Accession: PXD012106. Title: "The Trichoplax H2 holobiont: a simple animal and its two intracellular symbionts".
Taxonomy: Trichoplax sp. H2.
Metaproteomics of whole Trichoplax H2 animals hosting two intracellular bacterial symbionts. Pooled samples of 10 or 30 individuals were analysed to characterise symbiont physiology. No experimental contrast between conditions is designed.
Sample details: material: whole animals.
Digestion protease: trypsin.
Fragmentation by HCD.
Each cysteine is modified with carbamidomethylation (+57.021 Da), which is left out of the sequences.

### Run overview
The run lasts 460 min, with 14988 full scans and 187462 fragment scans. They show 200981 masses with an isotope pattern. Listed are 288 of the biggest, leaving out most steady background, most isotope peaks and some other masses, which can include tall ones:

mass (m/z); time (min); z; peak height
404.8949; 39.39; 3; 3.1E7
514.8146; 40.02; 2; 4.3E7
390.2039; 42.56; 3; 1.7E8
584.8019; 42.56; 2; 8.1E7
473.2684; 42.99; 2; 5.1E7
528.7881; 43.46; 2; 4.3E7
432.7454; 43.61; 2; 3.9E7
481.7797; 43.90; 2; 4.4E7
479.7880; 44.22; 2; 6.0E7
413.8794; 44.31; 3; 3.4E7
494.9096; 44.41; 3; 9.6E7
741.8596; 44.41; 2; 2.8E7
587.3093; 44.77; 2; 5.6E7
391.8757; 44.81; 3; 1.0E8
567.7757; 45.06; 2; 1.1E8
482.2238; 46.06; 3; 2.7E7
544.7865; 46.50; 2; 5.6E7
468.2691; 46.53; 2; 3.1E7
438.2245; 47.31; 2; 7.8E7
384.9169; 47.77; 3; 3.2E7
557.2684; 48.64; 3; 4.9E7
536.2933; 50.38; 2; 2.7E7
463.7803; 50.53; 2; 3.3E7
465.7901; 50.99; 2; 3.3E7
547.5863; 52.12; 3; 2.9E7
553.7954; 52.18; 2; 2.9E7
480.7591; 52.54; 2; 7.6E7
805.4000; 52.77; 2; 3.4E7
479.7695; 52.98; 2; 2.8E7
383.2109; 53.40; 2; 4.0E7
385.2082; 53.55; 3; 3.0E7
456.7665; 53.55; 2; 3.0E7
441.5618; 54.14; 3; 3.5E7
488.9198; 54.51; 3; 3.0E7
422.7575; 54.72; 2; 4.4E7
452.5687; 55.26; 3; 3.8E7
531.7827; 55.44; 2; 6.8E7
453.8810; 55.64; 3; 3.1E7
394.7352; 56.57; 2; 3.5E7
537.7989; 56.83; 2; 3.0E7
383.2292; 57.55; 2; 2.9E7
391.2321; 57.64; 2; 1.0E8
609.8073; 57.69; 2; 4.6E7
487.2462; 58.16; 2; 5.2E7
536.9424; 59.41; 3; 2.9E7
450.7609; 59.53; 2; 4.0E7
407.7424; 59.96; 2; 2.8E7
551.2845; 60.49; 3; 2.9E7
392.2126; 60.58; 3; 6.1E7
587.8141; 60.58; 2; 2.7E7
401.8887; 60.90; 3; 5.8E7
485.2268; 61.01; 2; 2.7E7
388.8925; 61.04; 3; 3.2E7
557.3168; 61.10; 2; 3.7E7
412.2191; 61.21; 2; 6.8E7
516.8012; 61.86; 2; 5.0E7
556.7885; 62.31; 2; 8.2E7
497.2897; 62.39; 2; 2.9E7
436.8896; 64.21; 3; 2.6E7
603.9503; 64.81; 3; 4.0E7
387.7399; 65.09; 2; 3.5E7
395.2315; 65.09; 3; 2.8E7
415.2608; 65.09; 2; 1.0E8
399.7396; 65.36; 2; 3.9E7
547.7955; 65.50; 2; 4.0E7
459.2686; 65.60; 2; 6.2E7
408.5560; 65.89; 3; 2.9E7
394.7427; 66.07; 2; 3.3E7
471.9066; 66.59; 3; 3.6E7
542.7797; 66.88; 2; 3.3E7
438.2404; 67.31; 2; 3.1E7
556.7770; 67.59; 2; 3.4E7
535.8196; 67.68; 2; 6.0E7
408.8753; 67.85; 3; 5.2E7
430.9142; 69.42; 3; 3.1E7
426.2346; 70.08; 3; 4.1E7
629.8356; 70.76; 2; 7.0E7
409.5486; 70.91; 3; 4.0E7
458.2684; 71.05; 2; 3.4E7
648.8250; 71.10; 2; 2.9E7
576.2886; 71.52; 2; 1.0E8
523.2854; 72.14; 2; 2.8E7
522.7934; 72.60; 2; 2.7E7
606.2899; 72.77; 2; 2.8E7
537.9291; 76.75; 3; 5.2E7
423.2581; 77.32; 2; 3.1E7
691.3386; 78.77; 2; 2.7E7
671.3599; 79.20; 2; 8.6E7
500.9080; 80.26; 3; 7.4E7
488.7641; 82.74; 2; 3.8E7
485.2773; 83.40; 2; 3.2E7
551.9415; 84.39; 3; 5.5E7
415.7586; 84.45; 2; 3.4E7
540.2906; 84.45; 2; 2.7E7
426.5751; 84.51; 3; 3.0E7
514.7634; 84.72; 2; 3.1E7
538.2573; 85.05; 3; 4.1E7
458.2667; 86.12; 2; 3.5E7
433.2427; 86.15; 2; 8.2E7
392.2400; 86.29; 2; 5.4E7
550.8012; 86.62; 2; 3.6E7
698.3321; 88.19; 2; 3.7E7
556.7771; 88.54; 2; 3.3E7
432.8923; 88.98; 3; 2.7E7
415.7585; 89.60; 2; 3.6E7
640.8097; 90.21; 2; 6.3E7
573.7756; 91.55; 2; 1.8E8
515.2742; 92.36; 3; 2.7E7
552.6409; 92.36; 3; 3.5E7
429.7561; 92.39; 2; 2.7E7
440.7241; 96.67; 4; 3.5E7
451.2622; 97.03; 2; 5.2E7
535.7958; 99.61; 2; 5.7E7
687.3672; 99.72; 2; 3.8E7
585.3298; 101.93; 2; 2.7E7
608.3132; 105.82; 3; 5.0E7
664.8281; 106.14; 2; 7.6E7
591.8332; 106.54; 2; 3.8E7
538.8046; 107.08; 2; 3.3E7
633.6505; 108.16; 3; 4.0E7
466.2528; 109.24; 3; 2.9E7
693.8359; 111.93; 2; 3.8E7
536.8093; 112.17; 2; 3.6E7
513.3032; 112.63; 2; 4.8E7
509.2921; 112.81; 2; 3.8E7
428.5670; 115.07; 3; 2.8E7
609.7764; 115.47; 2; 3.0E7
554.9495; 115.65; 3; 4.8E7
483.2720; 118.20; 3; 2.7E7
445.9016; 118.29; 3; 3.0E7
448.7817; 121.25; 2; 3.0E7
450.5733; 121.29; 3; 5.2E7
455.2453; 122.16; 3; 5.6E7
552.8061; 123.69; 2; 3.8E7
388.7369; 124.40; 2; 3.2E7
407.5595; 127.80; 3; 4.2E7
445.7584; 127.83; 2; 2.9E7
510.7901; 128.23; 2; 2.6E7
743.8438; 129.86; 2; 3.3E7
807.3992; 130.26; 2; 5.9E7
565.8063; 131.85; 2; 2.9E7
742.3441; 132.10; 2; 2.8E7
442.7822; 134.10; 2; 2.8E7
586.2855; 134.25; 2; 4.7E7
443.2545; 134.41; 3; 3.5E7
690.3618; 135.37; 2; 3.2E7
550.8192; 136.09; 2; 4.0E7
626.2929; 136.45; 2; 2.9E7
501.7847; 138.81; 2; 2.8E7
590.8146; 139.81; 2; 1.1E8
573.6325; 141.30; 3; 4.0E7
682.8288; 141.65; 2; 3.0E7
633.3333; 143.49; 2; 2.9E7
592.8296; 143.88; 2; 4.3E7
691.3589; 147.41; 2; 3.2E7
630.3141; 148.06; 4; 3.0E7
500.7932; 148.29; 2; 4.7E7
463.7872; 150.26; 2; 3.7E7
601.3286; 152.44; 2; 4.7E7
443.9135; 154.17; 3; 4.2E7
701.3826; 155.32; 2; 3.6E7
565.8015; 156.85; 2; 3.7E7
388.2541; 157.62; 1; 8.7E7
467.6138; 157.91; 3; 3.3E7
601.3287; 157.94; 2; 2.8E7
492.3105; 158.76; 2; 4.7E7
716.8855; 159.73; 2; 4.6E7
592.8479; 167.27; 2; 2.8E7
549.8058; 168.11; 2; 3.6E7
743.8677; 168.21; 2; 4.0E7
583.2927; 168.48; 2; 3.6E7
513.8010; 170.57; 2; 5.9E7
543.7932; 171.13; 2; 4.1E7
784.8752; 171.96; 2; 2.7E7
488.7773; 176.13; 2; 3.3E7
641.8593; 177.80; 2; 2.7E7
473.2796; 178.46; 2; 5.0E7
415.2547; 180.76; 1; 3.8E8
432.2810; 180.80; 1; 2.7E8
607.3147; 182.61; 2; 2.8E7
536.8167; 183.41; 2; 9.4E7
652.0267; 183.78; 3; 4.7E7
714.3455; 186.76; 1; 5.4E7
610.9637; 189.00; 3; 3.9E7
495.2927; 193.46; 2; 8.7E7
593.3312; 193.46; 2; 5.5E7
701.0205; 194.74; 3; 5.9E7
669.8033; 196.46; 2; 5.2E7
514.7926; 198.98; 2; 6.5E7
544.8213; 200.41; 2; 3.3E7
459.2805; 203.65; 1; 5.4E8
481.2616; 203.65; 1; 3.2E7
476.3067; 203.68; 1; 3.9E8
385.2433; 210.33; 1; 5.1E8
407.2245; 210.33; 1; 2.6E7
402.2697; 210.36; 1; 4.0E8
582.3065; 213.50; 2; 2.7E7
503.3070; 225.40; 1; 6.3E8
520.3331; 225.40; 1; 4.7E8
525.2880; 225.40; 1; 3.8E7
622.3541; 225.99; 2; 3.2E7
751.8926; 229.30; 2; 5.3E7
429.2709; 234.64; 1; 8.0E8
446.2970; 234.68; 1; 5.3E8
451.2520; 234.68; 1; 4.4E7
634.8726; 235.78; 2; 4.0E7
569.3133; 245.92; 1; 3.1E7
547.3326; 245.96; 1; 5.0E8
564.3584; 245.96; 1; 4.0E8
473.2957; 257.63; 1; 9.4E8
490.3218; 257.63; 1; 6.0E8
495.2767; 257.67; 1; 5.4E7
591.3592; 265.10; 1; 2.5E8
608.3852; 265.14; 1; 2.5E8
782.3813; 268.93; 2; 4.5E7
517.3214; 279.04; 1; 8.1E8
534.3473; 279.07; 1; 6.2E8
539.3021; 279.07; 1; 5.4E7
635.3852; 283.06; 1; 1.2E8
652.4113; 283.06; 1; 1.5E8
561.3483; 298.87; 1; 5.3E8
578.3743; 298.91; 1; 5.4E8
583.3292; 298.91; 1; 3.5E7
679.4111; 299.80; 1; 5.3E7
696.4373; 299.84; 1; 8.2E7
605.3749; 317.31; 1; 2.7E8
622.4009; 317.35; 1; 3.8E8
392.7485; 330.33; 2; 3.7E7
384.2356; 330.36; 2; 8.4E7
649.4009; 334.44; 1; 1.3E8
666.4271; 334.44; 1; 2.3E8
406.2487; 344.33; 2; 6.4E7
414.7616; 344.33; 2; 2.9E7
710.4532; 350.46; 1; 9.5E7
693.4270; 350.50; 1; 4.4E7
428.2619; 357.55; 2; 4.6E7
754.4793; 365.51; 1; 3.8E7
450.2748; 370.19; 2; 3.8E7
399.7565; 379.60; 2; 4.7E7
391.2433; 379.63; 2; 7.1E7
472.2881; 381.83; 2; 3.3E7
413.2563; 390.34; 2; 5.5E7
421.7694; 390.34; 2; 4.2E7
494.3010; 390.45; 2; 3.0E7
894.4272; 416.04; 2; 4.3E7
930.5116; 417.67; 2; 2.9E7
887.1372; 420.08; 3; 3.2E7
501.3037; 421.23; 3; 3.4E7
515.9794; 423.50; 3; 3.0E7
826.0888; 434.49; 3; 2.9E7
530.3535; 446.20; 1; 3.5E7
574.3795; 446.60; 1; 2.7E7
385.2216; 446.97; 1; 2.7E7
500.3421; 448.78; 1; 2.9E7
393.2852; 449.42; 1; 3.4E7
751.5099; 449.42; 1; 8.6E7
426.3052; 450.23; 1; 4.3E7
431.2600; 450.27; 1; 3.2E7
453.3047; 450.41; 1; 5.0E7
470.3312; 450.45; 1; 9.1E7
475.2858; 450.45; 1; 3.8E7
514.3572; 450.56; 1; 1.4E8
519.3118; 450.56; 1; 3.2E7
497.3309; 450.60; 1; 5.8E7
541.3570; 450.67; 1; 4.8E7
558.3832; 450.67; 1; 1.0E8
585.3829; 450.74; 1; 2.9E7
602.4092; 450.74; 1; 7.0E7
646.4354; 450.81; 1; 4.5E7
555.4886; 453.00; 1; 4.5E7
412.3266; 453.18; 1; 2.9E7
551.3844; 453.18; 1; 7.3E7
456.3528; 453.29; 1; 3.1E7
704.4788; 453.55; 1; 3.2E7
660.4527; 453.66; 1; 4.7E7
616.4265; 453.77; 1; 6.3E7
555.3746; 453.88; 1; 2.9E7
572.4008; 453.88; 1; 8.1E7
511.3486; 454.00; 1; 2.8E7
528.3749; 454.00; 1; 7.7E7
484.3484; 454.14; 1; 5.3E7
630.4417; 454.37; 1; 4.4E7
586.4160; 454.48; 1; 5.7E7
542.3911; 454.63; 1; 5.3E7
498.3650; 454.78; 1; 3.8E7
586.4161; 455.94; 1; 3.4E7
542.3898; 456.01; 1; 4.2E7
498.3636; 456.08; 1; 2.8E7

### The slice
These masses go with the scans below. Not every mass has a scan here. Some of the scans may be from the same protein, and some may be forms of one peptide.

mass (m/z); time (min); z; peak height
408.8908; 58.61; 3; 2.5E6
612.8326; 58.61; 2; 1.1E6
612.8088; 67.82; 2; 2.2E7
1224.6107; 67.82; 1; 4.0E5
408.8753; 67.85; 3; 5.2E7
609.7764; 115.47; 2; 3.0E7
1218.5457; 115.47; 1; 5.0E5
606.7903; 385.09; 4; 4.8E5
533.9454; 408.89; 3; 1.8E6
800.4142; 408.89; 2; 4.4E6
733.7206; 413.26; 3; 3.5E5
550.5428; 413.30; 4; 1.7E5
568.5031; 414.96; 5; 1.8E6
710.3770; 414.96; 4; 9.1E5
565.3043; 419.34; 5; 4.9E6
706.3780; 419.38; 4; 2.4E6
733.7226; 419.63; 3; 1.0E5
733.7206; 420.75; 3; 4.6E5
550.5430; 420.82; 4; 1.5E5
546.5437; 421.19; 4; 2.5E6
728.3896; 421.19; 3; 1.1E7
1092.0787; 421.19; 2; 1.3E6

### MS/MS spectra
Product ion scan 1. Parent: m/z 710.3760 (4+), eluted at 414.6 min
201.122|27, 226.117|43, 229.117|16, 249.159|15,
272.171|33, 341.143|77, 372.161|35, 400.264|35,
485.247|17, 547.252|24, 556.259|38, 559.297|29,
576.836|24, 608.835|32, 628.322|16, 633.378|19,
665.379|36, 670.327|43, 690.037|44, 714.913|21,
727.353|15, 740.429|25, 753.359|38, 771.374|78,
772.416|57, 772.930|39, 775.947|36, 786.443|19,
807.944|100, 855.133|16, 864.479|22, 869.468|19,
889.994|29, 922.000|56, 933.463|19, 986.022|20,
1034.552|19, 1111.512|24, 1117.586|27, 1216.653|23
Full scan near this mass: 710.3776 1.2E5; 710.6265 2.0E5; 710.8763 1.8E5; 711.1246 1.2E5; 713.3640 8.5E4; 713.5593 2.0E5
Peptide: FSHLGQTPQDIADVIVALM(ox)KEEKPR (99%)
Protein: Retinol dehydrogenase 8 (TRIADDRAFT_63470, B3RJC7, Trichoplax adhaerens)
Assigned peaks:
- y2, 272.171
- y3, 400.264
- y6, 786.443
- y9, 1117.586
- y9^2, 559.297
- y10, 1216.653
- y10^2, 608.835
- y11^2, 665.379
- y12^2, 714.913
- y13^2, 772.416
- y14^2, 807.944
- y15^2, 864.479
- y16^2, 922.000
- y17^2, 986.022
- y18^2, 1034.552
- y18^3, 690.037
- b3, 372.161
- b4, 485.247
- b6, 670.327
- b7, 771.374
- b10, 1111.512
- b10^2, 556.259
- y10-64^2, 576.836
- y11-64^2, 633.378
- y13-64^2, 740.429
- y14-64^2, 775.947
- y16-64^2, 889.994
- b7-18, 753.359
- b10-18^2, 547.252
- DI-28 internal, 201.122
- PQ internal, 226.117
- DI internal, 229.117
- PQD internal, 341.143

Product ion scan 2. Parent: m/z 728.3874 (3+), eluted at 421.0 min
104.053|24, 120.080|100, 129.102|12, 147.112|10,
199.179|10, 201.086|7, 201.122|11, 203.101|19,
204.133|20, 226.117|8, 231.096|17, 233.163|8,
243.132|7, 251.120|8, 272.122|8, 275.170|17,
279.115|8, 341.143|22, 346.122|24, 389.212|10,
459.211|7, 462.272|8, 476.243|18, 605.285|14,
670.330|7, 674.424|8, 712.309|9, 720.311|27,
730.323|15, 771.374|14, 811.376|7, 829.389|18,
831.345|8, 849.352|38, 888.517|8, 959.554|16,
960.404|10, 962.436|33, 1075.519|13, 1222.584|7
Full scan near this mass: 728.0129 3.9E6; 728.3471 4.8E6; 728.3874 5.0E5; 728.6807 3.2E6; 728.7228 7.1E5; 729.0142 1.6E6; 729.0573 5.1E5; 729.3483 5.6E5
Peptide: FSHLGQTPQDIADVIVALMK (90%)
Protein: Retinol dehydrogenase 8 (TRIADDRAFT_63470, B3RJC7, Trichoplax adhaerens)
Assigned peaks:
- y1, 147.112
- y4, 462.272
- y6, 674.424
- y8, 888.517
- y9, 959.554
- b6, 670.330
- b7, 771.374
- y1-18, 129.102
- PQD internal, 341.143
- imm M, 104.053
- imm F, 120.080

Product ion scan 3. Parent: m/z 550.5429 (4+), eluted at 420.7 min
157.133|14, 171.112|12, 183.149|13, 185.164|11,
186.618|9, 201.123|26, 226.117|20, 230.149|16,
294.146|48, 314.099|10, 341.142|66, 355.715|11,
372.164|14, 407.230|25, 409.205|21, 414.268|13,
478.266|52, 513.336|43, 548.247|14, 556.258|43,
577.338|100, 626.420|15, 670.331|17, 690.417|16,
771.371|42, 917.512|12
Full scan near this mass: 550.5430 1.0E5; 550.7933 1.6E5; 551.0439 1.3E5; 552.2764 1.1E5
Relative to scan 2, this peptide measures about 16.00 Da heavier. Recurring here: that scan's b6 and b7. Shifted by that mass: that scan's y4 to 478.266, y6 to 690.417.
Peptide: FSHLGQTPQDIADVIVALM(ox)K (90%)
Protein: Retinol dehydrogenase 8 (TRIADDRAFT_63470, B3RJC7, Trichoplax adhaerens)
Assigned peaks:
- y2, 294.146
- y3, 407.230
- y4, 478.266
- y5, 577.338
- y6, 690.417
- b3, 372.164
- b6, 670.331
- b7, 771.371
- b10^2, 556.258
- y2-64, 230.149
- y4-64, 414.268
- y5-64, 513.336
- y6-64, 626.420
- LG internal, 171.112
- PQ internal, 226.117
- PQD internal, 341.142

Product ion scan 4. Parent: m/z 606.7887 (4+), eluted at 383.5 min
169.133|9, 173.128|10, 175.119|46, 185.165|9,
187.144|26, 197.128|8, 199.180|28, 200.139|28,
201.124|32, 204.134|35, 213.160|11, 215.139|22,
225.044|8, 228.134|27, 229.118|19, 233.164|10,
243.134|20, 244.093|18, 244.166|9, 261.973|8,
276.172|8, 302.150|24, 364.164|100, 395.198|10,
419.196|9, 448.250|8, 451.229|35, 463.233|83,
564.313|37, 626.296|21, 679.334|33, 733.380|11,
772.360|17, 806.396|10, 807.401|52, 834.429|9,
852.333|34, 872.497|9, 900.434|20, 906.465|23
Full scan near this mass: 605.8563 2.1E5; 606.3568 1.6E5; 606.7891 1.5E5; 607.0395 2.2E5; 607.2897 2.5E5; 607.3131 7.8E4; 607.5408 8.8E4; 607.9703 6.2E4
Peptide: FKDSSGDDIIKLSYDNYVCGK (90%)
Protein: Retinol dehydrogenase 8 (TRIADDRAFT_63470, B3RJC7, Trichoplax adhaerens)
Assigned peaks:
- y2, 204.134
- y3, 364.164
- y4, 463.233
- y5, 626.296
- b2, 276.172
- b8, 852.333

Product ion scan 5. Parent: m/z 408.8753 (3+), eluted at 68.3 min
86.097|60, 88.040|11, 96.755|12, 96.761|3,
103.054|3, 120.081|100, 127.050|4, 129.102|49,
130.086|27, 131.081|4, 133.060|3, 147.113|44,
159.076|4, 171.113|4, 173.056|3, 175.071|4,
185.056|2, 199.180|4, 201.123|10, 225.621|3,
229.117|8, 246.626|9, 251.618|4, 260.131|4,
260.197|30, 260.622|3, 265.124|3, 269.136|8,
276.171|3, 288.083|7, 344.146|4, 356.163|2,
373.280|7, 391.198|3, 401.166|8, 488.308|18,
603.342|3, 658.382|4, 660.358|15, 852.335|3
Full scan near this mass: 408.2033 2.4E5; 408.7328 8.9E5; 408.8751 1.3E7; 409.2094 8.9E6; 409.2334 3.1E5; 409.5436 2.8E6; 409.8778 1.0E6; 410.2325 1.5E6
Peptide: FKDSSGDDIIK (99%)
Protein: Retinol dehydrogenase 8 (TRIADDRAFT_63470, B3RJC7, Trichoplax adhaerens)
Assigned peaks:
- y1, 147.113
- y2, 260.197
- y3, 373.280
- y4, 488.308
- y6, 660.358
- b2, 276.171
- b3, 391.198
- b8, 852.335
- y1-18, 129.102
- y1-17, 130.086
- GD internal, 173.056
- SS internal, 175.071
- DI-28 internal, 201.123
- DI internal, 229.117
- GDD internal, 288.083
- DDI internal, 344.146
- GDDI internal, 401.166
- imm L/I, 86.097
- imm D, 88.040
- imm F, 120.081

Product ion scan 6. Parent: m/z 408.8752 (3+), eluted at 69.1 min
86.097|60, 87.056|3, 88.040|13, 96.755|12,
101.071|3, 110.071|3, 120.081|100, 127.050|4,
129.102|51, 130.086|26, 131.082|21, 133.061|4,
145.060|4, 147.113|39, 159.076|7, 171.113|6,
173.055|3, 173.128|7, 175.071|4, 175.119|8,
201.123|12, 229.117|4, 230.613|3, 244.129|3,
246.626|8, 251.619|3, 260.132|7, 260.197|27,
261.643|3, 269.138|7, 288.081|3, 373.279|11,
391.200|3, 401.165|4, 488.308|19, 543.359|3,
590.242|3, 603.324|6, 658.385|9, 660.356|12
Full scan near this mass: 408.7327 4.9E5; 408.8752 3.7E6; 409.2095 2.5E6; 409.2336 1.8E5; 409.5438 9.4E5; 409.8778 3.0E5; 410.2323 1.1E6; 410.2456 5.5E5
The same precursor as scan 5. The peaks in common include scan 5's b3, y1, y2, y3, y4 and y6.
Peptide: FKDSSGDDIIK (99%)
Protein: Retinol dehydrogenase 8 (TRIADDRAFT_63470, B3RJC7, Trichoplax adhaerens)
Assigned peaks:
- y1, 147.113
- y2, 260.197
- y3, 373.279
- y4, 488.308
- y6, 660.356
- b3, 391.200
- y1-18, 129.102
- y1-17, 130.086
- b4-18^2, 230.613
- SG-18 internal, 127.050
- SG internal, 145.060
- GD internal, 173.055
- SS internal, 175.071
- DI-28 internal, 201.123
- DI internal, 229.117
- KD internal, 244.129
- GDD internal, 288.081
- GDDI internal, 401.165
- imm L/I, 86.097
- imm D, 88.040
- imm F, 120.081

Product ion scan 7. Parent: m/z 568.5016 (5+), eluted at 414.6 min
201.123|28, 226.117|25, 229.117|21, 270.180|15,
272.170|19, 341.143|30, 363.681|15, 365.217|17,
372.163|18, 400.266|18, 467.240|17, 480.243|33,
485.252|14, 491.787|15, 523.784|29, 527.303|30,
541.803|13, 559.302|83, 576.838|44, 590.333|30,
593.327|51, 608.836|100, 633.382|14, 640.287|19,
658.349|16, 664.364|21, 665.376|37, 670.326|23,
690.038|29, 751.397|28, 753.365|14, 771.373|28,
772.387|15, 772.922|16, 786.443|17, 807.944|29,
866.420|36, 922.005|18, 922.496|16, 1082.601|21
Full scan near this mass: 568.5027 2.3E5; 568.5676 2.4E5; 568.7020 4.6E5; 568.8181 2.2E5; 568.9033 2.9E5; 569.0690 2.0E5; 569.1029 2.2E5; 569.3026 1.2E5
Same neutral mass as scan 1, in a different charge state and at about the same time. The peaks in common include scan 1's y3, y6, y9^2, y10^2, y11^2, y14^2, y16^2 and y18^3.
Peptide: FSHLGQTPQDIADVIVALM(ox)KEEKPR (99%)
Protein: Retinol dehydrogenase 8 (TRIADDRAFT_63470, B3RJC7, Trichoplax adhaerens)
Assigned peaks:
- y2, 272.170
- y3, 400.266
- y5, 658.349
- y6, 786.443
- y7^2, 467.240
- y8^2, 523.784
- y9^2, 559.302
- y10^2, 608.836
- y11^2, 665.376
- y14^2, 807.944
- y16^2, 922.005
- y18^3, 690.038
- b3, 372.163
- b4, 485.252
- b6, 670.326
- b7, 771.373
- y8-64^2, 491.787
- y9-64^2, 527.303
- y10-64^2, 576.838
- y11-64^2, 633.382
- b7-18, 753.365
- DI-28 internal, 201.123
- PQ internal, 226.117
- DI internal, 229.117
- PQD internal, 341.143
- PQDIAD internal, 640.287

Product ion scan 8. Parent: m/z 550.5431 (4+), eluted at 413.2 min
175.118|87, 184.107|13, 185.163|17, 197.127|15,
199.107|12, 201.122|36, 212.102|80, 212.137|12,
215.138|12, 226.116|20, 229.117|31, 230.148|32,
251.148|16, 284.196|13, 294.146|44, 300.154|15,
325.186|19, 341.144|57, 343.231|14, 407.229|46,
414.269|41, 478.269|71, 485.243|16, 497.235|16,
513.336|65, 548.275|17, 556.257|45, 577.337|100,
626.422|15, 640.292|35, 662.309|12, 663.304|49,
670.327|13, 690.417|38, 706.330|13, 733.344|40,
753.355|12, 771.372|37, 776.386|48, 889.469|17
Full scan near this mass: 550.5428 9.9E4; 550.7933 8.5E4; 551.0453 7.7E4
The same precursor as scan 3, but 8 min earlier. Shared peaks include scan 3's b6, b7, b10^2, y2, y3, y4, y5 and y6.
Peptide: FSHLGQTPQDIADVIVALM(ox)K (90%)
Protein: Retinol dehydrogenase 8 (TRIADDRAFT_63470, B3RJC7, Trichoplax adhaerens)
Assigned peaks:
- y2, 294.146
- y3, 407.229
- y4, 478.269
- y5, 577.337
- y6, 690.417
- b4, 485.243
- b6, 670.327
- b7, 771.372
- b10^2, 556.257
- y2-64, 230.148
- y3-64, 343.231
- y4-64, 414.269
- y5-64, 513.336
- y6-64, 626.422
- b7-18, 753.355
- IVA internal, 284.196
- DIA internal, 300.154
- PQD internal, 341.144
- PQDIAD internal, 640.292

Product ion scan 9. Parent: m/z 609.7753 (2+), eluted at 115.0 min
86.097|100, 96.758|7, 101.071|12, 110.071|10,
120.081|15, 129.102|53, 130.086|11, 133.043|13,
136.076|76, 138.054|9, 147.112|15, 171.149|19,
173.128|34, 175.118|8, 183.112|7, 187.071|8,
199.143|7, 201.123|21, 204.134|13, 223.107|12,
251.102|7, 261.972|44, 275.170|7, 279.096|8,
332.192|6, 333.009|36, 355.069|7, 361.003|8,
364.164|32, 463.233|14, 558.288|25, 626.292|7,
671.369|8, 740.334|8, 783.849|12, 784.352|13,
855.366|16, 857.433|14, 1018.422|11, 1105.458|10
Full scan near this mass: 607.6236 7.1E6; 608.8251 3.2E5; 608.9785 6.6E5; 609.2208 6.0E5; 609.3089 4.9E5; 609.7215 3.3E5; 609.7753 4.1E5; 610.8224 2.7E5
Relative to scan 4, the neutral mass is about 1205.59 Da lighter. Recurring here: scan 4's y2, y3, y4 and y5.
Peptide: LSYDNYVCGK (99%)
Protein: Retinol dehydrogenase 8 (TRIADDRAFT_63470, B3RJC7, Trichoplax adhaerens)
Assigned peaks:
- y1, 147.112
- y2, 204.134
- y3, 364.164
- y4, 463.233
- y5, 626.292
- y6, 740.334
- y7, 855.366
- y8, 1018.422
- y9, 1105.458
- b2, 201.123
- y1-18, 129.102
- y1-17, 130.086
- b2-18, 183.112
- a2, 173.128
- SY-28 internal, 223.107
- SY internal, 251.102
- YD internal, 279.096
- imm L/I, 86.097
- imm C(cam), 133.043
- imm Y, 136.076

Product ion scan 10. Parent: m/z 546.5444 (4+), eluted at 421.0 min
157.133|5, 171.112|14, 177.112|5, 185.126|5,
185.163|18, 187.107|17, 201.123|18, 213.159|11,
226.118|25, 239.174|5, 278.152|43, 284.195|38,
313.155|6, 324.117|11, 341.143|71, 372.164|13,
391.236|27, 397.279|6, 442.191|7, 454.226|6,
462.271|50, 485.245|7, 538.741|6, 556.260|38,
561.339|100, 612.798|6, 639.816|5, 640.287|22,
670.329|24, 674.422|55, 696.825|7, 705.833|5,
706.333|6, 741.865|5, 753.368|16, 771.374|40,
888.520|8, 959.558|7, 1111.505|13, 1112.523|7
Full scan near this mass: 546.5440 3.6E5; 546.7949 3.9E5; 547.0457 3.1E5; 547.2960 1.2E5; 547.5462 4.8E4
Same neutral mass as scan 2, in a different charge state and at about the same time. Shared peaks include that scan's b6, b7, y4, y6, y8 and y9.
Peptide: FSHLGQTPQDIADVIVALMK (99%)
Protein: Retinol dehydrogenase 8 (TRIADDRAFT_63470, B3RJC7, Trichoplax adhaerens)
Assigned peaks:
- y2, 278.152
- y3, 391.236
- y4, 462.271
- y5, 561.339
- y6, 674.422
- y8, 888.520
- y9, 959.558
- b3, 372.164
- b4, 485.245
- b6, 670.329
- b7, 771.374
- b10, 1111.505
- b10^2, 556.260
- b11^2, 612.798
- b13^2, 705.833
- b7-18, 753.368
- b12-17^2, 639.816
- b13-18^2, 696.825
- IA-28 internal, 157.133
- LG internal, 171.112
- IA internal, 185.126
- VI-28 internal, 185.163
- VI internal, 213.159
- PQ internal, 226.118
- IVA internal, 284.195
- PQD internal, 341.143
- IVAL internal, 397.279
- TPQD internal, 442.191
- PQDI internal, 454.226
- PQDIAD internal, 640.287
- b13^2 M+1, 706.333

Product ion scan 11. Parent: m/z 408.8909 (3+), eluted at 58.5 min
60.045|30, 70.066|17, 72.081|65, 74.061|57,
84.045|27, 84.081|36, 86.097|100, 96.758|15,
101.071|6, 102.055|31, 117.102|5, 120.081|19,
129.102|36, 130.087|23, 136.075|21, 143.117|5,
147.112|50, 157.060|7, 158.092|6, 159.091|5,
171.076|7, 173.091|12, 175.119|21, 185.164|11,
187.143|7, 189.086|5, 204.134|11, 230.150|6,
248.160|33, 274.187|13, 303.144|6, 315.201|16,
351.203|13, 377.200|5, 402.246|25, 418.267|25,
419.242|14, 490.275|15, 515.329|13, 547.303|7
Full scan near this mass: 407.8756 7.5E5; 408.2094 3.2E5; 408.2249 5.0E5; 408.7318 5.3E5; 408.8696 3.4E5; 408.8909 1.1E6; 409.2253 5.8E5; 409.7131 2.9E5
Peptide: YRVATSEGLTK (99%)
Protein: Retinol dehydrogenase 8 (TRIADDRAFT_63470, B3RJC7, Trichoplax adhaerens)
Assigned peaks:
- y1, 147.112
- y1^2, 74.061
- y2, 248.160
- y4, 418.267
- y5, 547.303
- b3, 419.242
- b4, 490.275
- y1-18, 129.102
- y1-17, 130.087
- y2-18, 230.150
- b2-17, 303.144
- TS-18 internal, 171.076
- AT internal, 173.091
- TS internal, 189.086
- imm S, 60.045
- imm V, 72.081
- imm E-18, 84.045
- imm K-17, 84.081
- imm L/I, 86.097
- imm E, 102.055
- imm Y, 136.075

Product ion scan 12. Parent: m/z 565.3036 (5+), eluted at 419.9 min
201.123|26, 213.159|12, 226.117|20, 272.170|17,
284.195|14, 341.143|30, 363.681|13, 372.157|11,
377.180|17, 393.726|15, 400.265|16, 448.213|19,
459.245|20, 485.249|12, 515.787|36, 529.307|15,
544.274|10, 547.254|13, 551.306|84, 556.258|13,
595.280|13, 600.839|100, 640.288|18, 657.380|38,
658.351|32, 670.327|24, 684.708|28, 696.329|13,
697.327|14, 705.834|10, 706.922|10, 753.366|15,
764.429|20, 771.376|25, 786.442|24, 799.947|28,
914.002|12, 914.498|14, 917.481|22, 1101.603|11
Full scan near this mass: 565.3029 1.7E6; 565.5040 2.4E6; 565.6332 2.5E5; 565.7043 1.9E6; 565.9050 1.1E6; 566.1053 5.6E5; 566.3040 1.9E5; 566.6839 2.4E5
Against scan 7, the neutral mass is about 15.99 Da lighter. Shared peaks include that scan's b4, b6, b7, y2, y3, y5 and y6. Moved by the same mass, divided by the ion's charge: scan 7's y7^2 to 459.245, y8^2 to 515.787, y9^2 to 551.306, y10^2 to 600.839, y11^2 to 657.380.
Peptide: FSHLGQTPQDIADVIVALMKEEKPR (99%)
Protein: Retinol dehydrogenase 8 (TRIADDRAFT_63470, B3RJC7, Trichoplax adhaerens)
Assigned peaks:
- y2, 272.170
- y3, 400.265
- y4, 529.307
- y5, 658.351
- y6, 786.442
- y6^2, 393.726
- y7, 917.481
- y7^2, 459.245
- y8^2, 515.787
- y9, 1101.603
- y9^2, 551.306
- y10^2, 600.839
- y11^2, 657.380
- y12^2, 706.922
- y13^2, 764.429
- y14^2, 799.947
- y16^2, 914.002
- y18^3, 684.708
- b4, 485.249
- b6, 670.327
- b7, 771.376
- b10^2, 556.258
- b13^2, 705.834
- b7-18, 753.366
- b10-18^2, 547.254
- VI internal, 213.159
- PQ internal, 226.117
- IVA internal, 284.195
- PQD internal, 341.143
- PQDIAD internal, 640.288
- y16^2 M+1, 914.498

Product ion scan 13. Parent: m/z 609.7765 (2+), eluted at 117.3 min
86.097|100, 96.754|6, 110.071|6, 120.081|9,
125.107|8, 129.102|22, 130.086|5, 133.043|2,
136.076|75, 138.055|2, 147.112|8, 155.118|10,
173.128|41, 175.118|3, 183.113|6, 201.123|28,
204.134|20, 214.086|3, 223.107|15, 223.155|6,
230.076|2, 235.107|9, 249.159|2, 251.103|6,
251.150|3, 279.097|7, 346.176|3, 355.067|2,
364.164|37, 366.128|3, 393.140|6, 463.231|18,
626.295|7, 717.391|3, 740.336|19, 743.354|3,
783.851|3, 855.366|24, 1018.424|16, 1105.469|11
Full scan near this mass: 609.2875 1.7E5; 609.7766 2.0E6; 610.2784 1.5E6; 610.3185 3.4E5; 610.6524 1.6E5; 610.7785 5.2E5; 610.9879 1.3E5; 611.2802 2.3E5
The same precursor as scan 9, but 2 min later. Recurring here: that scan's y2, y3, y4, y5, y6, y7, y8 and y9.
Peptide: LSYDNYVCGK (99%)
Protein: Retinol dehydrogenase 8 (TRIADDRAFT_63470, B3RJC7, Trichoplax adhaerens)
Assigned peaks:
- y1, 147.112
- y2, 204.134
- y3, 364.164
- y4, 463.231
- y5, 626.295
- y6, 740.336
- y7, 855.366
- y8, 1018.424
- y9, 1105.469
- b2, 201.123
- y1-18, 129.102
- y1-17, 130.086
- b2-18, 183.113
- b3-18, 346.176
- a2, 173.128
- SY-28 internal, 223.107
- DN internal, 230.076
- SY internal, 251.103
- YD internal, 279.097
- SYD internal, 366.128
- YDN internal, 393.140
- imm L/I, 86.097
- imm C(cam), 133.043
- imm Y, 136.076

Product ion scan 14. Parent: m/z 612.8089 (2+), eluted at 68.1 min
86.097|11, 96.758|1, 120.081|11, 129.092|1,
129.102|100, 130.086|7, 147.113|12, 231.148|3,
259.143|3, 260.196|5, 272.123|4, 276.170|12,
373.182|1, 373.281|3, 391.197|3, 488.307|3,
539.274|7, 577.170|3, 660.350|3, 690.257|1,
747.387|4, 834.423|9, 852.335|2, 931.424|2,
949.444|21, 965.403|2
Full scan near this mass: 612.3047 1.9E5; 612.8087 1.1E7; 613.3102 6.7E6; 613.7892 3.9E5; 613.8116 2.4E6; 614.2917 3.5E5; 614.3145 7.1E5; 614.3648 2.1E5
Same neutral mass as scan 6, at another charge. The peaks in common include scan 6's b3, y1, y2, y3, y4 and y6.
Peptide: FKDSSGDDIIK (99%)
Protein: Retinol dehydrogenase 8 (TRIADDRAFT_63470, B3RJC7, Trichoplax adhaerens)
Assigned peaks:
- y1, 147.113
- y2, 260.196
- y3, 373.281
- y4, 488.307
- y6, 660.350
- y7, 747.387
- y8, 834.423
- y9, 949.444
- y10^2, 539.274
- b2, 276.170
- b3, 391.197
- b8, 852.335
- y1-18, 129.102
- y1-17, 130.086
- b2-17, 259.143
- b3-18, 373.182
- imm L/I, 86.097
- imm F, 120.081

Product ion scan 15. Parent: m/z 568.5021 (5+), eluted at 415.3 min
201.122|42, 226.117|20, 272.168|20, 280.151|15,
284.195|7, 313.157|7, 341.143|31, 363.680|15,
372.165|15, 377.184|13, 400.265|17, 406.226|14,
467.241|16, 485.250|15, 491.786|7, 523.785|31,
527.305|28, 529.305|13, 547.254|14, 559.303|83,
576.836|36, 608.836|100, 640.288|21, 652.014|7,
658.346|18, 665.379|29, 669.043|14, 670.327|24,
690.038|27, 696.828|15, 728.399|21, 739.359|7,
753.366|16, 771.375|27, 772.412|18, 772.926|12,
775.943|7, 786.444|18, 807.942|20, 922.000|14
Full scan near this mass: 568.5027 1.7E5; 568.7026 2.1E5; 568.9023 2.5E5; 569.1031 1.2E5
Same neutral mass as scan 1, at another charge. Recurring here: scan 1's y3, y6, y9^2, y10^2, y11^2, y14^2, y16^2 and y18^3.
Peptide: FSHLGQTPQDIADVIVALM(ox)KEEKPR (99%)
Protein: Retinol dehydrogenase 8 (TRIADDRAFT_63470, B3RJC7, Trichoplax adhaerens)
Assigned peaks:
- y2, 272.168
- y3, 400.265
- y4, 529.305
- y5, 658.346
- y6, 786.444
- y7^2, 467.241
- y8^2, 523.785
- y9^2, 559.303
- y10^2, 608.836
- y10^3, 406.226
- y11^2, 665.379
- y14^2, 807.942
- y16^2, 922.000
- y18^3, 690.038
- b3, 372.165
- b4, 485.250
- b6, 670.327
- b7, 771.375
- y8-64^2, 491.786
- y9-64^2, 527.305
- y10-64^2, 576.836
- y14-64^2, 775.943
- b7-18, 753.366
- b7-18^2, 377.184
- b10-18^2, 547.254
- b13-18^2, 696.828
- PQ internal, 226.117
- IVA internal, 284.195
- PQD internal, 341.143
- PQDIAD internal, 640.288

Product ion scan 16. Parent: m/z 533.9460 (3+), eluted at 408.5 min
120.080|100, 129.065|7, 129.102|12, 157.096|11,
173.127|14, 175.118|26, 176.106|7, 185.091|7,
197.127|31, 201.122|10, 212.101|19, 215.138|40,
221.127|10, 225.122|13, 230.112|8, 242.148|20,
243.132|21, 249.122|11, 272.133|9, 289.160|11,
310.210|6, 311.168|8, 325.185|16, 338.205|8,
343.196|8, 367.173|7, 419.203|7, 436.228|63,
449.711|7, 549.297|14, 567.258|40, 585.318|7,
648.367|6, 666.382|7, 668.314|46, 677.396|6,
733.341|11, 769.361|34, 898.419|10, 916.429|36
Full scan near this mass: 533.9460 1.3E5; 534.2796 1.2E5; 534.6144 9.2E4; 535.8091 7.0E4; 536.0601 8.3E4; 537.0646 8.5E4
Peptide: EIIQTVFTTMFNR (99%)
Protein: Retinol dehydrogenase 8 (TRIADDRAFT_63470, B3RJC7, Trichoplax adhaerens)
Assigned peaks:
- y1, 175.118
- y2, 289.160
- y3, 436.228
- y5, 668.314
- y6, 769.361
- y7, 916.429
- b2, 243.132
- b5, 585.318
- y2-17, 272.133
- y3-17, 419.203
- y7-18, 898.419
- y7-18^2, 449.711
- b2-18, 225.122
- b3-18, 338.205
- b6-18, 666.382
- a2, 215.138
- TV-28 internal, 173.127
- TV internal, 201.122
- QT-18 internal, 212.101
- FT-28 internal, 221.127
- QT internal, 230.112
- IQ internal, 242.148
- FT internal, 249.122
- IQT-18 internal, 325.185
- IQT internal, 343.196
- imm F, 120.080

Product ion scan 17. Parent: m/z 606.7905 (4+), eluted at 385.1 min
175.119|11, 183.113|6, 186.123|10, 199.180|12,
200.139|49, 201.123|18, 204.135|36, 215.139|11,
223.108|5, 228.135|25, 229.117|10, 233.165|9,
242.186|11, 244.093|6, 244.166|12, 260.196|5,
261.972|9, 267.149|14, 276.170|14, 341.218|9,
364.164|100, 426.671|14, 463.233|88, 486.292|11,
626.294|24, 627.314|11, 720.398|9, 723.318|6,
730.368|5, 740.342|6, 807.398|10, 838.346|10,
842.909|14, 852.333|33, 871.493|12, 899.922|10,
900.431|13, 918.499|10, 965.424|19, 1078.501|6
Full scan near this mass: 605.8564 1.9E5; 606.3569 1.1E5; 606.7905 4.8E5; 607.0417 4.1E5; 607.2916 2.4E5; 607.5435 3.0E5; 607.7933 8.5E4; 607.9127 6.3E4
Same precursor as scan 4, but 2 min later. The peaks in common include that scan's b2, b8, y2, y3, y4 and y5.
Peptide: FKDSSGDDIIKLSYDNYVCGK (90%)
Protein: Retinol dehydrogenase 8 (TRIADDRAFT_63470, B3RJC7, Trichoplax adhaerens)
Assigned peaks:
- y2, 204.135
- y3, 364.164
- y4, 463.233
- y5, 626.294
- y6, 740.342
- y12^2, 730.368
- b2, 276.170
- b8, 852.333
- b8^2, 426.671
- b9, 965.424
- b10, 1078.501
- b15^2, 842.909
- b16^2, 899.922
- y2-18, 186.123
- y6-17, 723.318
- y7-17, 838.346
- LS-18 internal, 183.113
- LS internal, 201.123
- DI internal, 229.117
- IK internal, 242.186
- b16^2 M+1, 900.431

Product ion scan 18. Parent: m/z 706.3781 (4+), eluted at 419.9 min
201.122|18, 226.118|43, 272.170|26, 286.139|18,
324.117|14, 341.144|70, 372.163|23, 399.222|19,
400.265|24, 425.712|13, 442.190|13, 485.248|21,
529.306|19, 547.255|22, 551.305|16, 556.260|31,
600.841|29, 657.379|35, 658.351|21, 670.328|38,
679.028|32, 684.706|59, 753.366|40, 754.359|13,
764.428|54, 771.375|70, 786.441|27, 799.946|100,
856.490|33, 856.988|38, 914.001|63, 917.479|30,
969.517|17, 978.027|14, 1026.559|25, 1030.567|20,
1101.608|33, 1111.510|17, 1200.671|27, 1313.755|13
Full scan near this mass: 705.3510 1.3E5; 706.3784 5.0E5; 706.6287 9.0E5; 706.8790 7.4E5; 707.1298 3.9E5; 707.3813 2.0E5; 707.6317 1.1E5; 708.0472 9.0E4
The same neutral mass as scan 12, in a different charge state and at about the same time. The peaks in common include scan 12's y9, y9^2, y10^2, y11^2, y13^2, y14^2, y16^2 and y18^3.
Peptide: FSHLGQTPQDIADVIVALMKEEKPR (99%)
Protein: Retinol dehydrogenase 8 (TRIADDRAFT_63470, B3RJC7, Trichoplax adhaerens)
Assigned peaks:
- y2, 272.170
- y3, 400.265
- y4, 529.306
- y5, 658.351
- y6, 786.441
- y7, 917.479
- y8, 1030.567
- y9, 1101.608
- y9^2, 551.305
- y10, 1200.671
- y10^2, 600.841
- y11, 1313.755
- y11^2, 657.379
- y13^2, 764.428
- y14^2, 799.946
- y15^2, 856.490
- y16^2, 914.001
- y17^2, 978.027
- y18^2, 1026.559
- y18^3, 684.706
- b3, 372.163
- b4, 485.248
- b6, 670.328
- b7, 771.375
- b10, 1111.510
- b10^2, 556.260
- y17-17^2, 969.517
- b7-18, 753.366
- b8-18^2, 425.712
- b10-18^2, 547.255
- PQ internal, 226.118
- ADV internal, 286.139
- PQD internal, 341.144
- IADV internal, 399.222
- TPQD internal, 442.190
- y15^2 M+1, 856.988

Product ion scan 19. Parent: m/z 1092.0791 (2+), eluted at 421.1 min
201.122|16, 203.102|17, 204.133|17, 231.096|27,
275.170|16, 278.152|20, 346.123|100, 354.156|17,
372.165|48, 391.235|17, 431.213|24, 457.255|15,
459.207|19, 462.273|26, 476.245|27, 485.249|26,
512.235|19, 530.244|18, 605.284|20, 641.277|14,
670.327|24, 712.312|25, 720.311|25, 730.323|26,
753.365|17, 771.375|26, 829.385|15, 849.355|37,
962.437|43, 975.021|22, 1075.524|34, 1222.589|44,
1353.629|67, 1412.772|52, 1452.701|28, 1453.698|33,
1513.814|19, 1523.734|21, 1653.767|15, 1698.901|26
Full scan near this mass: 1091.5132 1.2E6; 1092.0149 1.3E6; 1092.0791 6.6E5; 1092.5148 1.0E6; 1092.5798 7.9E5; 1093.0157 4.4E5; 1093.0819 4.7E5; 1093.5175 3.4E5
The same neutral mass as scan 2, in a different charge state and at about the same time. Recurring here: that scan's b6, b7 and y4.
Peptide: FSHLGQTPQDIADVIVALMK (90%)
Protein: Retinol dehydrogenase 8 (TRIADDRAFT_63470, B3RJC7, Trichoplax adhaerens)
Assigned peaks:
- y2, 278.152
- y3, 391.235
- y4, 462.273
- y13, 1412.772
- y14, 1513.814
- y16, 1698.901
- y18^2, 975.021
- b3, 372.165
- b4, 485.249
- b6, 670.327
- b7, 771.375
- b3-18, 354.156
- b7-18, 753.365
- a4, 457.255

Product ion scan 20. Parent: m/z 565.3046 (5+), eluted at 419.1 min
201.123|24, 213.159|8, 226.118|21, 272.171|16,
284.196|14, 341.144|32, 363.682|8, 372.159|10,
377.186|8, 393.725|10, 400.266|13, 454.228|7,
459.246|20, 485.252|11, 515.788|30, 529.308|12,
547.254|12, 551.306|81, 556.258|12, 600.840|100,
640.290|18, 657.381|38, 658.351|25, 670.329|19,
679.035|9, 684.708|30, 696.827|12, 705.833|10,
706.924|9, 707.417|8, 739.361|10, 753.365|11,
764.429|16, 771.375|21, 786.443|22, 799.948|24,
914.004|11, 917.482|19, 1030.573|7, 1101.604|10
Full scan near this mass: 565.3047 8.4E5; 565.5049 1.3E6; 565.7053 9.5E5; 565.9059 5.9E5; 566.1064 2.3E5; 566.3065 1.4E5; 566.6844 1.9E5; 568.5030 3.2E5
The same neutral mass as scan 18, in a different charge state. Recurring here: scan 18's y9, y9^2, y10^2, y11^2, y13^2, y14^2, y16^2 and y18^3.
Peptide: FSHLGQTPQDIADVIVALMKEEKPR (99%)
Protein: Retinol dehydrogenase 8 (TRIADDRAFT_63470, B3RJC7, Trichoplax adhaerens)
Assigned peaks:
- y2, 272.171
- y3, 400.266
- y4, 529.308
- y5, 658.351
- y6, 786.443
- y6^2, 393.725
- y7, 917.482
- y7^2, 459.246
- y8, 1030.573
- y8^2, 515.788
- y9, 1101.604
- y9^2, 551.306
- y10^2, 600.840
- y11^2, 657.381
- y13^2, 764.429
- y14^2, 799.948
- y16^2, 914.004
- y18^3, 684.708
- b4, 485.252
- b6, 670.329
- b7, 771.375
- b10^2, 556.258
- b13^2, 705.833
- b7-18, 753.365
- b7-18^2, 377.186
- b10-18^2, 547.254
- b13-18^2, 696.827
- VI internal, 213.159
- PQ internal, 226.118
- IVA internal, 284.196
- PQD internal, 341.144
- PQDI internal, 454.228
- PQDIAD internal, 640.290

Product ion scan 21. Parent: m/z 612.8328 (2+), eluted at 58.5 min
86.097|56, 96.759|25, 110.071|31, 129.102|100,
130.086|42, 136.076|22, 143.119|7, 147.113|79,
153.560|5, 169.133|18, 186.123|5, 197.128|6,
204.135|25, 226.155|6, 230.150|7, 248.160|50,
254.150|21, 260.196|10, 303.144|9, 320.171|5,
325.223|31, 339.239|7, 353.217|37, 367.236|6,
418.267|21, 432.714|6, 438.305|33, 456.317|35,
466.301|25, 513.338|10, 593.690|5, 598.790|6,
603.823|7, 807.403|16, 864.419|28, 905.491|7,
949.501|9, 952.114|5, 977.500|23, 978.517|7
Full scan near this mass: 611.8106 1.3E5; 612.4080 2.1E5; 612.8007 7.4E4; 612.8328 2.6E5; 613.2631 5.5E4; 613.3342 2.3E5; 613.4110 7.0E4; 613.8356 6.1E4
Same neutral mass as scan 11, at another charge and at about the same time. The peaks in common include that scan's y1, y2 and y4.
Peptide: YRVATSEGLTK (99%)
Protein: Retinol dehydrogenase 8 (TRIADDRAFT_63470, B3RJC7, Trichoplax adhaerens)
Assigned peaks:
- y1, 147.113
- y2, 248.160
- y4, 418.267
- y9, 905.491
- b2, 320.171
- b7, 807.403
- b8, 864.419
- b8^2, 432.714
- b9, 977.500
- y1-18, 129.102
- y1-17, 130.086
- y2-18, 230.150
- b2-17, 303.144
- parent-18^2, 603.823
- imm L/I, 86.097
- imm Y, 136.076

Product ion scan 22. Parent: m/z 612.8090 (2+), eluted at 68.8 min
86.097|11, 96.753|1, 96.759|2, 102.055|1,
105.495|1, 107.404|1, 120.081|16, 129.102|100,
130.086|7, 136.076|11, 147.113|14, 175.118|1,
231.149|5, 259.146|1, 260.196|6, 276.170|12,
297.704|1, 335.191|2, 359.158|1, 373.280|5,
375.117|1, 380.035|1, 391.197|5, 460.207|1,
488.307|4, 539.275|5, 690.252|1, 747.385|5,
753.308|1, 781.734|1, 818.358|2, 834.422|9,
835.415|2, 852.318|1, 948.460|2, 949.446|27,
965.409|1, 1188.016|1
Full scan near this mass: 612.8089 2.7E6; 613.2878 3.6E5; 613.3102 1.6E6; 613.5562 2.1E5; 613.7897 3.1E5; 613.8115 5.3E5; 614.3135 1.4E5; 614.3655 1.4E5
Same precursor as scan 14. Shared peaks include scan 14's y1, y2, y3, y4, y7, y8, y9 and y10^2.
Peptide: FKDSSGDDIIK (99%)
Protein: Retinol dehydrogenase 8 (TRIADDRAFT_63470, B3RJC7, Trichoplax adhaerens)
Assigned peaks:
- y1, 147.113
- y2, 260.196
- y3, 373.280
- y4, 488.307
- y7, 747.385
- y8, 834.422
- y9, 949.446
- y10^2, 539.275
- b2, 276.170
- b3, 391.197
- y1-18, 129.102
- y1-17, 130.086
- b2-17, 259.146
- imm L/I, 86.097
- imm F, 120.081

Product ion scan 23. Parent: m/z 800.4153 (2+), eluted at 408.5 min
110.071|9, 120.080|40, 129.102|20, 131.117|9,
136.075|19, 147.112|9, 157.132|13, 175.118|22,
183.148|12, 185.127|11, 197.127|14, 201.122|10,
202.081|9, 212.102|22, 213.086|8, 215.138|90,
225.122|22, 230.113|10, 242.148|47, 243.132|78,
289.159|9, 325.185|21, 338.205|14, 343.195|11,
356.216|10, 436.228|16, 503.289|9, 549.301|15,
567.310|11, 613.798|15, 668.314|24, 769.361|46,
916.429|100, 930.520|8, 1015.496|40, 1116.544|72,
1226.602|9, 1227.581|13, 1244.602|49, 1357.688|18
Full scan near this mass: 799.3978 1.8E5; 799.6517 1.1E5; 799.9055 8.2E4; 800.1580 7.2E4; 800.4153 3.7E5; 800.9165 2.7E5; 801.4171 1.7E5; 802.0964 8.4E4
The same neutral mass as scan 16, at another charge and at about the same time. The peaks in common include that scan's b2, y1, y2, y3, y5, y6 and y7.
Peptide: EIIQTVFTTMFNR (99%)
Protein: Retinol dehydrogenase 8 (TRIADDRAFT_63470, B3RJC7, Trichoplax adhaerens)
Assigned peaks:
- y1, 175.118
- y2, 289.159
- y3, 436.228
- y5, 668.314
- y6, 769.361
- y7, 916.429
- y8, 1015.496
- y9, 1116.544
- y10, 1244.602
- y11, 1357.688
- b2, 243.132
- b3, 356.216
- y10-18, 1226.602
- y10-17, 1227.581
- y10-18^2, 613.798
- b2-18, 225.122
- b3-18, 338.205
- b5-18, 567.310
- a2, 215.138
- TV internal, 201.122
- QT-18 internal, 212.102
- QT internal, 230.113
- IQ internal, 242.148
- IQT-18 internal, 325.185
- IQT internal, 343.195
- imm F, 120.080

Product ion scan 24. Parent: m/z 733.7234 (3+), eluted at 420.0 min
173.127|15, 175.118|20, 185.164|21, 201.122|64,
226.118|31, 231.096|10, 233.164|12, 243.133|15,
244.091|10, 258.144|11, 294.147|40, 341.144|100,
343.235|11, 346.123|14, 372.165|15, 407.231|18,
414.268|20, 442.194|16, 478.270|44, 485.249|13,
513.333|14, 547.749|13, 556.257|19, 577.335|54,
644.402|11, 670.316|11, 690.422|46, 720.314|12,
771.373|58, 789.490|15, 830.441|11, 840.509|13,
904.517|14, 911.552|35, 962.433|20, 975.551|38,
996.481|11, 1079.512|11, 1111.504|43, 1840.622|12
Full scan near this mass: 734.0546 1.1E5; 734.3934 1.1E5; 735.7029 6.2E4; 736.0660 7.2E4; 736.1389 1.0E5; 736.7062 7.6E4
The same neutral mass as scan 8, at another charge, but 7 min later. The peaks in common include scan 8's b4, b7, b10^2, y2, y3, y4, y5 and y6.
Peptide: FSHLGQTPQDIADVIVALM(ox)K (99%)
Protein: Retinol dehydrogenase 8 (TRIADDRAFT_63470, B3RJC7, Trichoplax adhaerens)
Assigned peaks:
- y2, 294.147
- y3, 407.231
- y4, 478.270
- y5, 577.335
- y6, 690.422
- y7, 789.490
- y8, 904.517
- y9, 975.551
- b3, 372.165
- b4, 485.249
- b4^2, 243.133
- b7, 771.373
- b9, 996.481
- b10, 1111.504
- b10^2, 556.257
- y3-64, 343.235
- y4-64, 414.268
- y9-64, 911.552
- b10-17^2, 547.749
- PQ internal, 226.118
- QD internal, 244.091
- PQD internal, 341.144
- TPQD internal, 442.194

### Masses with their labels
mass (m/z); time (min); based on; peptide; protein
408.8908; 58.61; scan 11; YRVATSEGLTK; Retinol dehydrogenase 8 (B3RJC7)
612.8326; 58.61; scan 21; YRVATSEGLTK; Retinol dehydrogenase 8 (B3RJC7)
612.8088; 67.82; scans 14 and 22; FKDSSGDDIIK; Retinol dehydrogenase 8 (B3RJC7)
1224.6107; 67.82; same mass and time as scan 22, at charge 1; FKDSSGDDIIK; Retinol dehydrogenase 8 (B3RJC7)
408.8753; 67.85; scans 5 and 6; FKDSSGDDIIK; Retinol dehydrogenase 8 (B3RJC7)
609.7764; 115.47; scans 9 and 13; LSYDNYVCGK; Retinol dehydrogenase 8 (B3RJC7)
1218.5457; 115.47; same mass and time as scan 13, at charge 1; LSYDNYVCGK; Retinol dehydrogenase 8 (B3RJC7)
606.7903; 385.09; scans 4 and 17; FKDSSGDDIIKLSYDNYVCGK; Retinol dehydrogenase 8 (B3RJC7)
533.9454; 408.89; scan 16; EIIQTVFTTMFNR; Retinol dehydrogenase 8 (B3RJC7)
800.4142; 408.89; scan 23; EIIQTVFTTMFNR; Retinol dehydrogenase 8 (B3RJC7)
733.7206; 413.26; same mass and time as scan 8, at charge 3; FSHLGQTPQDIADVIVALM(ox)K; Retinol dehydrogenase 8 (B3RJC7)
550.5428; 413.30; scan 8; FSHLGQTPQDIADVIVALM(ox)K; Retinol dehydrogenase 8 (B3RJC7)
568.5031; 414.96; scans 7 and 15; FSHLGQTPQDIADVIVALM(ox)KEEKPR; Retinol dehydrogenase 8 (B3RJC7)
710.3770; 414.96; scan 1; FSHLGQTPQDIADVIVALM(ox)KEEKPR; Retinol dehydrogenase 8 (B3RJC7)
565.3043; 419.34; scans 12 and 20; FSHLGQTPQDIADVIVALMKEEKPR; Retinol dehydrogenase 8 (B3RJC7)
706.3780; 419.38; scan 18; FSHLGQTPQDIADVIVALMKEEKPR; Retinol dehydrogenase 8 (B3RJC7)
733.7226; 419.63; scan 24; FSHLGQTPQDIADVIVALM(ox)K; Retinol dehydrogenase 8 (B3RJC7)
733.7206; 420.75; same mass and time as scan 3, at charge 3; FSHLGQTPQDIADVIVALM(ox)K; Retinol dehydrogenase 8 (B3RJC7)
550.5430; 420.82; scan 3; FSHLGQTPQDIADVIVALM(ox)K; Retinol dehydrogenase 8 (B3RJC7)
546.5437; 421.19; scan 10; FSHLGQTPQDIADVIVALMK; Retinol dehydrogenase 8 (B3RJC7)
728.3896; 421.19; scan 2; FSHLGQTPQDIADVIVALMK; Retinol dehydrogenase 8 (B3RJC7)
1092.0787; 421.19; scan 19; FSHLGQTPQDIADVIVALMK; Retinol dehydrogenase 8 (B3RJC7)

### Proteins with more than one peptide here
- Scans 1, 2, 3, 4, 5, 6, 7, 8, 9, 10, 11, 12, 13, 14, 15, 16, 17, 18, 19, 20, 21, 22, 23 and 24: 7 peptides of Retinol dehydrogenase 8 (TRIADDRAFT_63470, B3RJC7, Trichoplax adhaerens). These scans cover residues 214-262 and 268-288 of its 292 residues.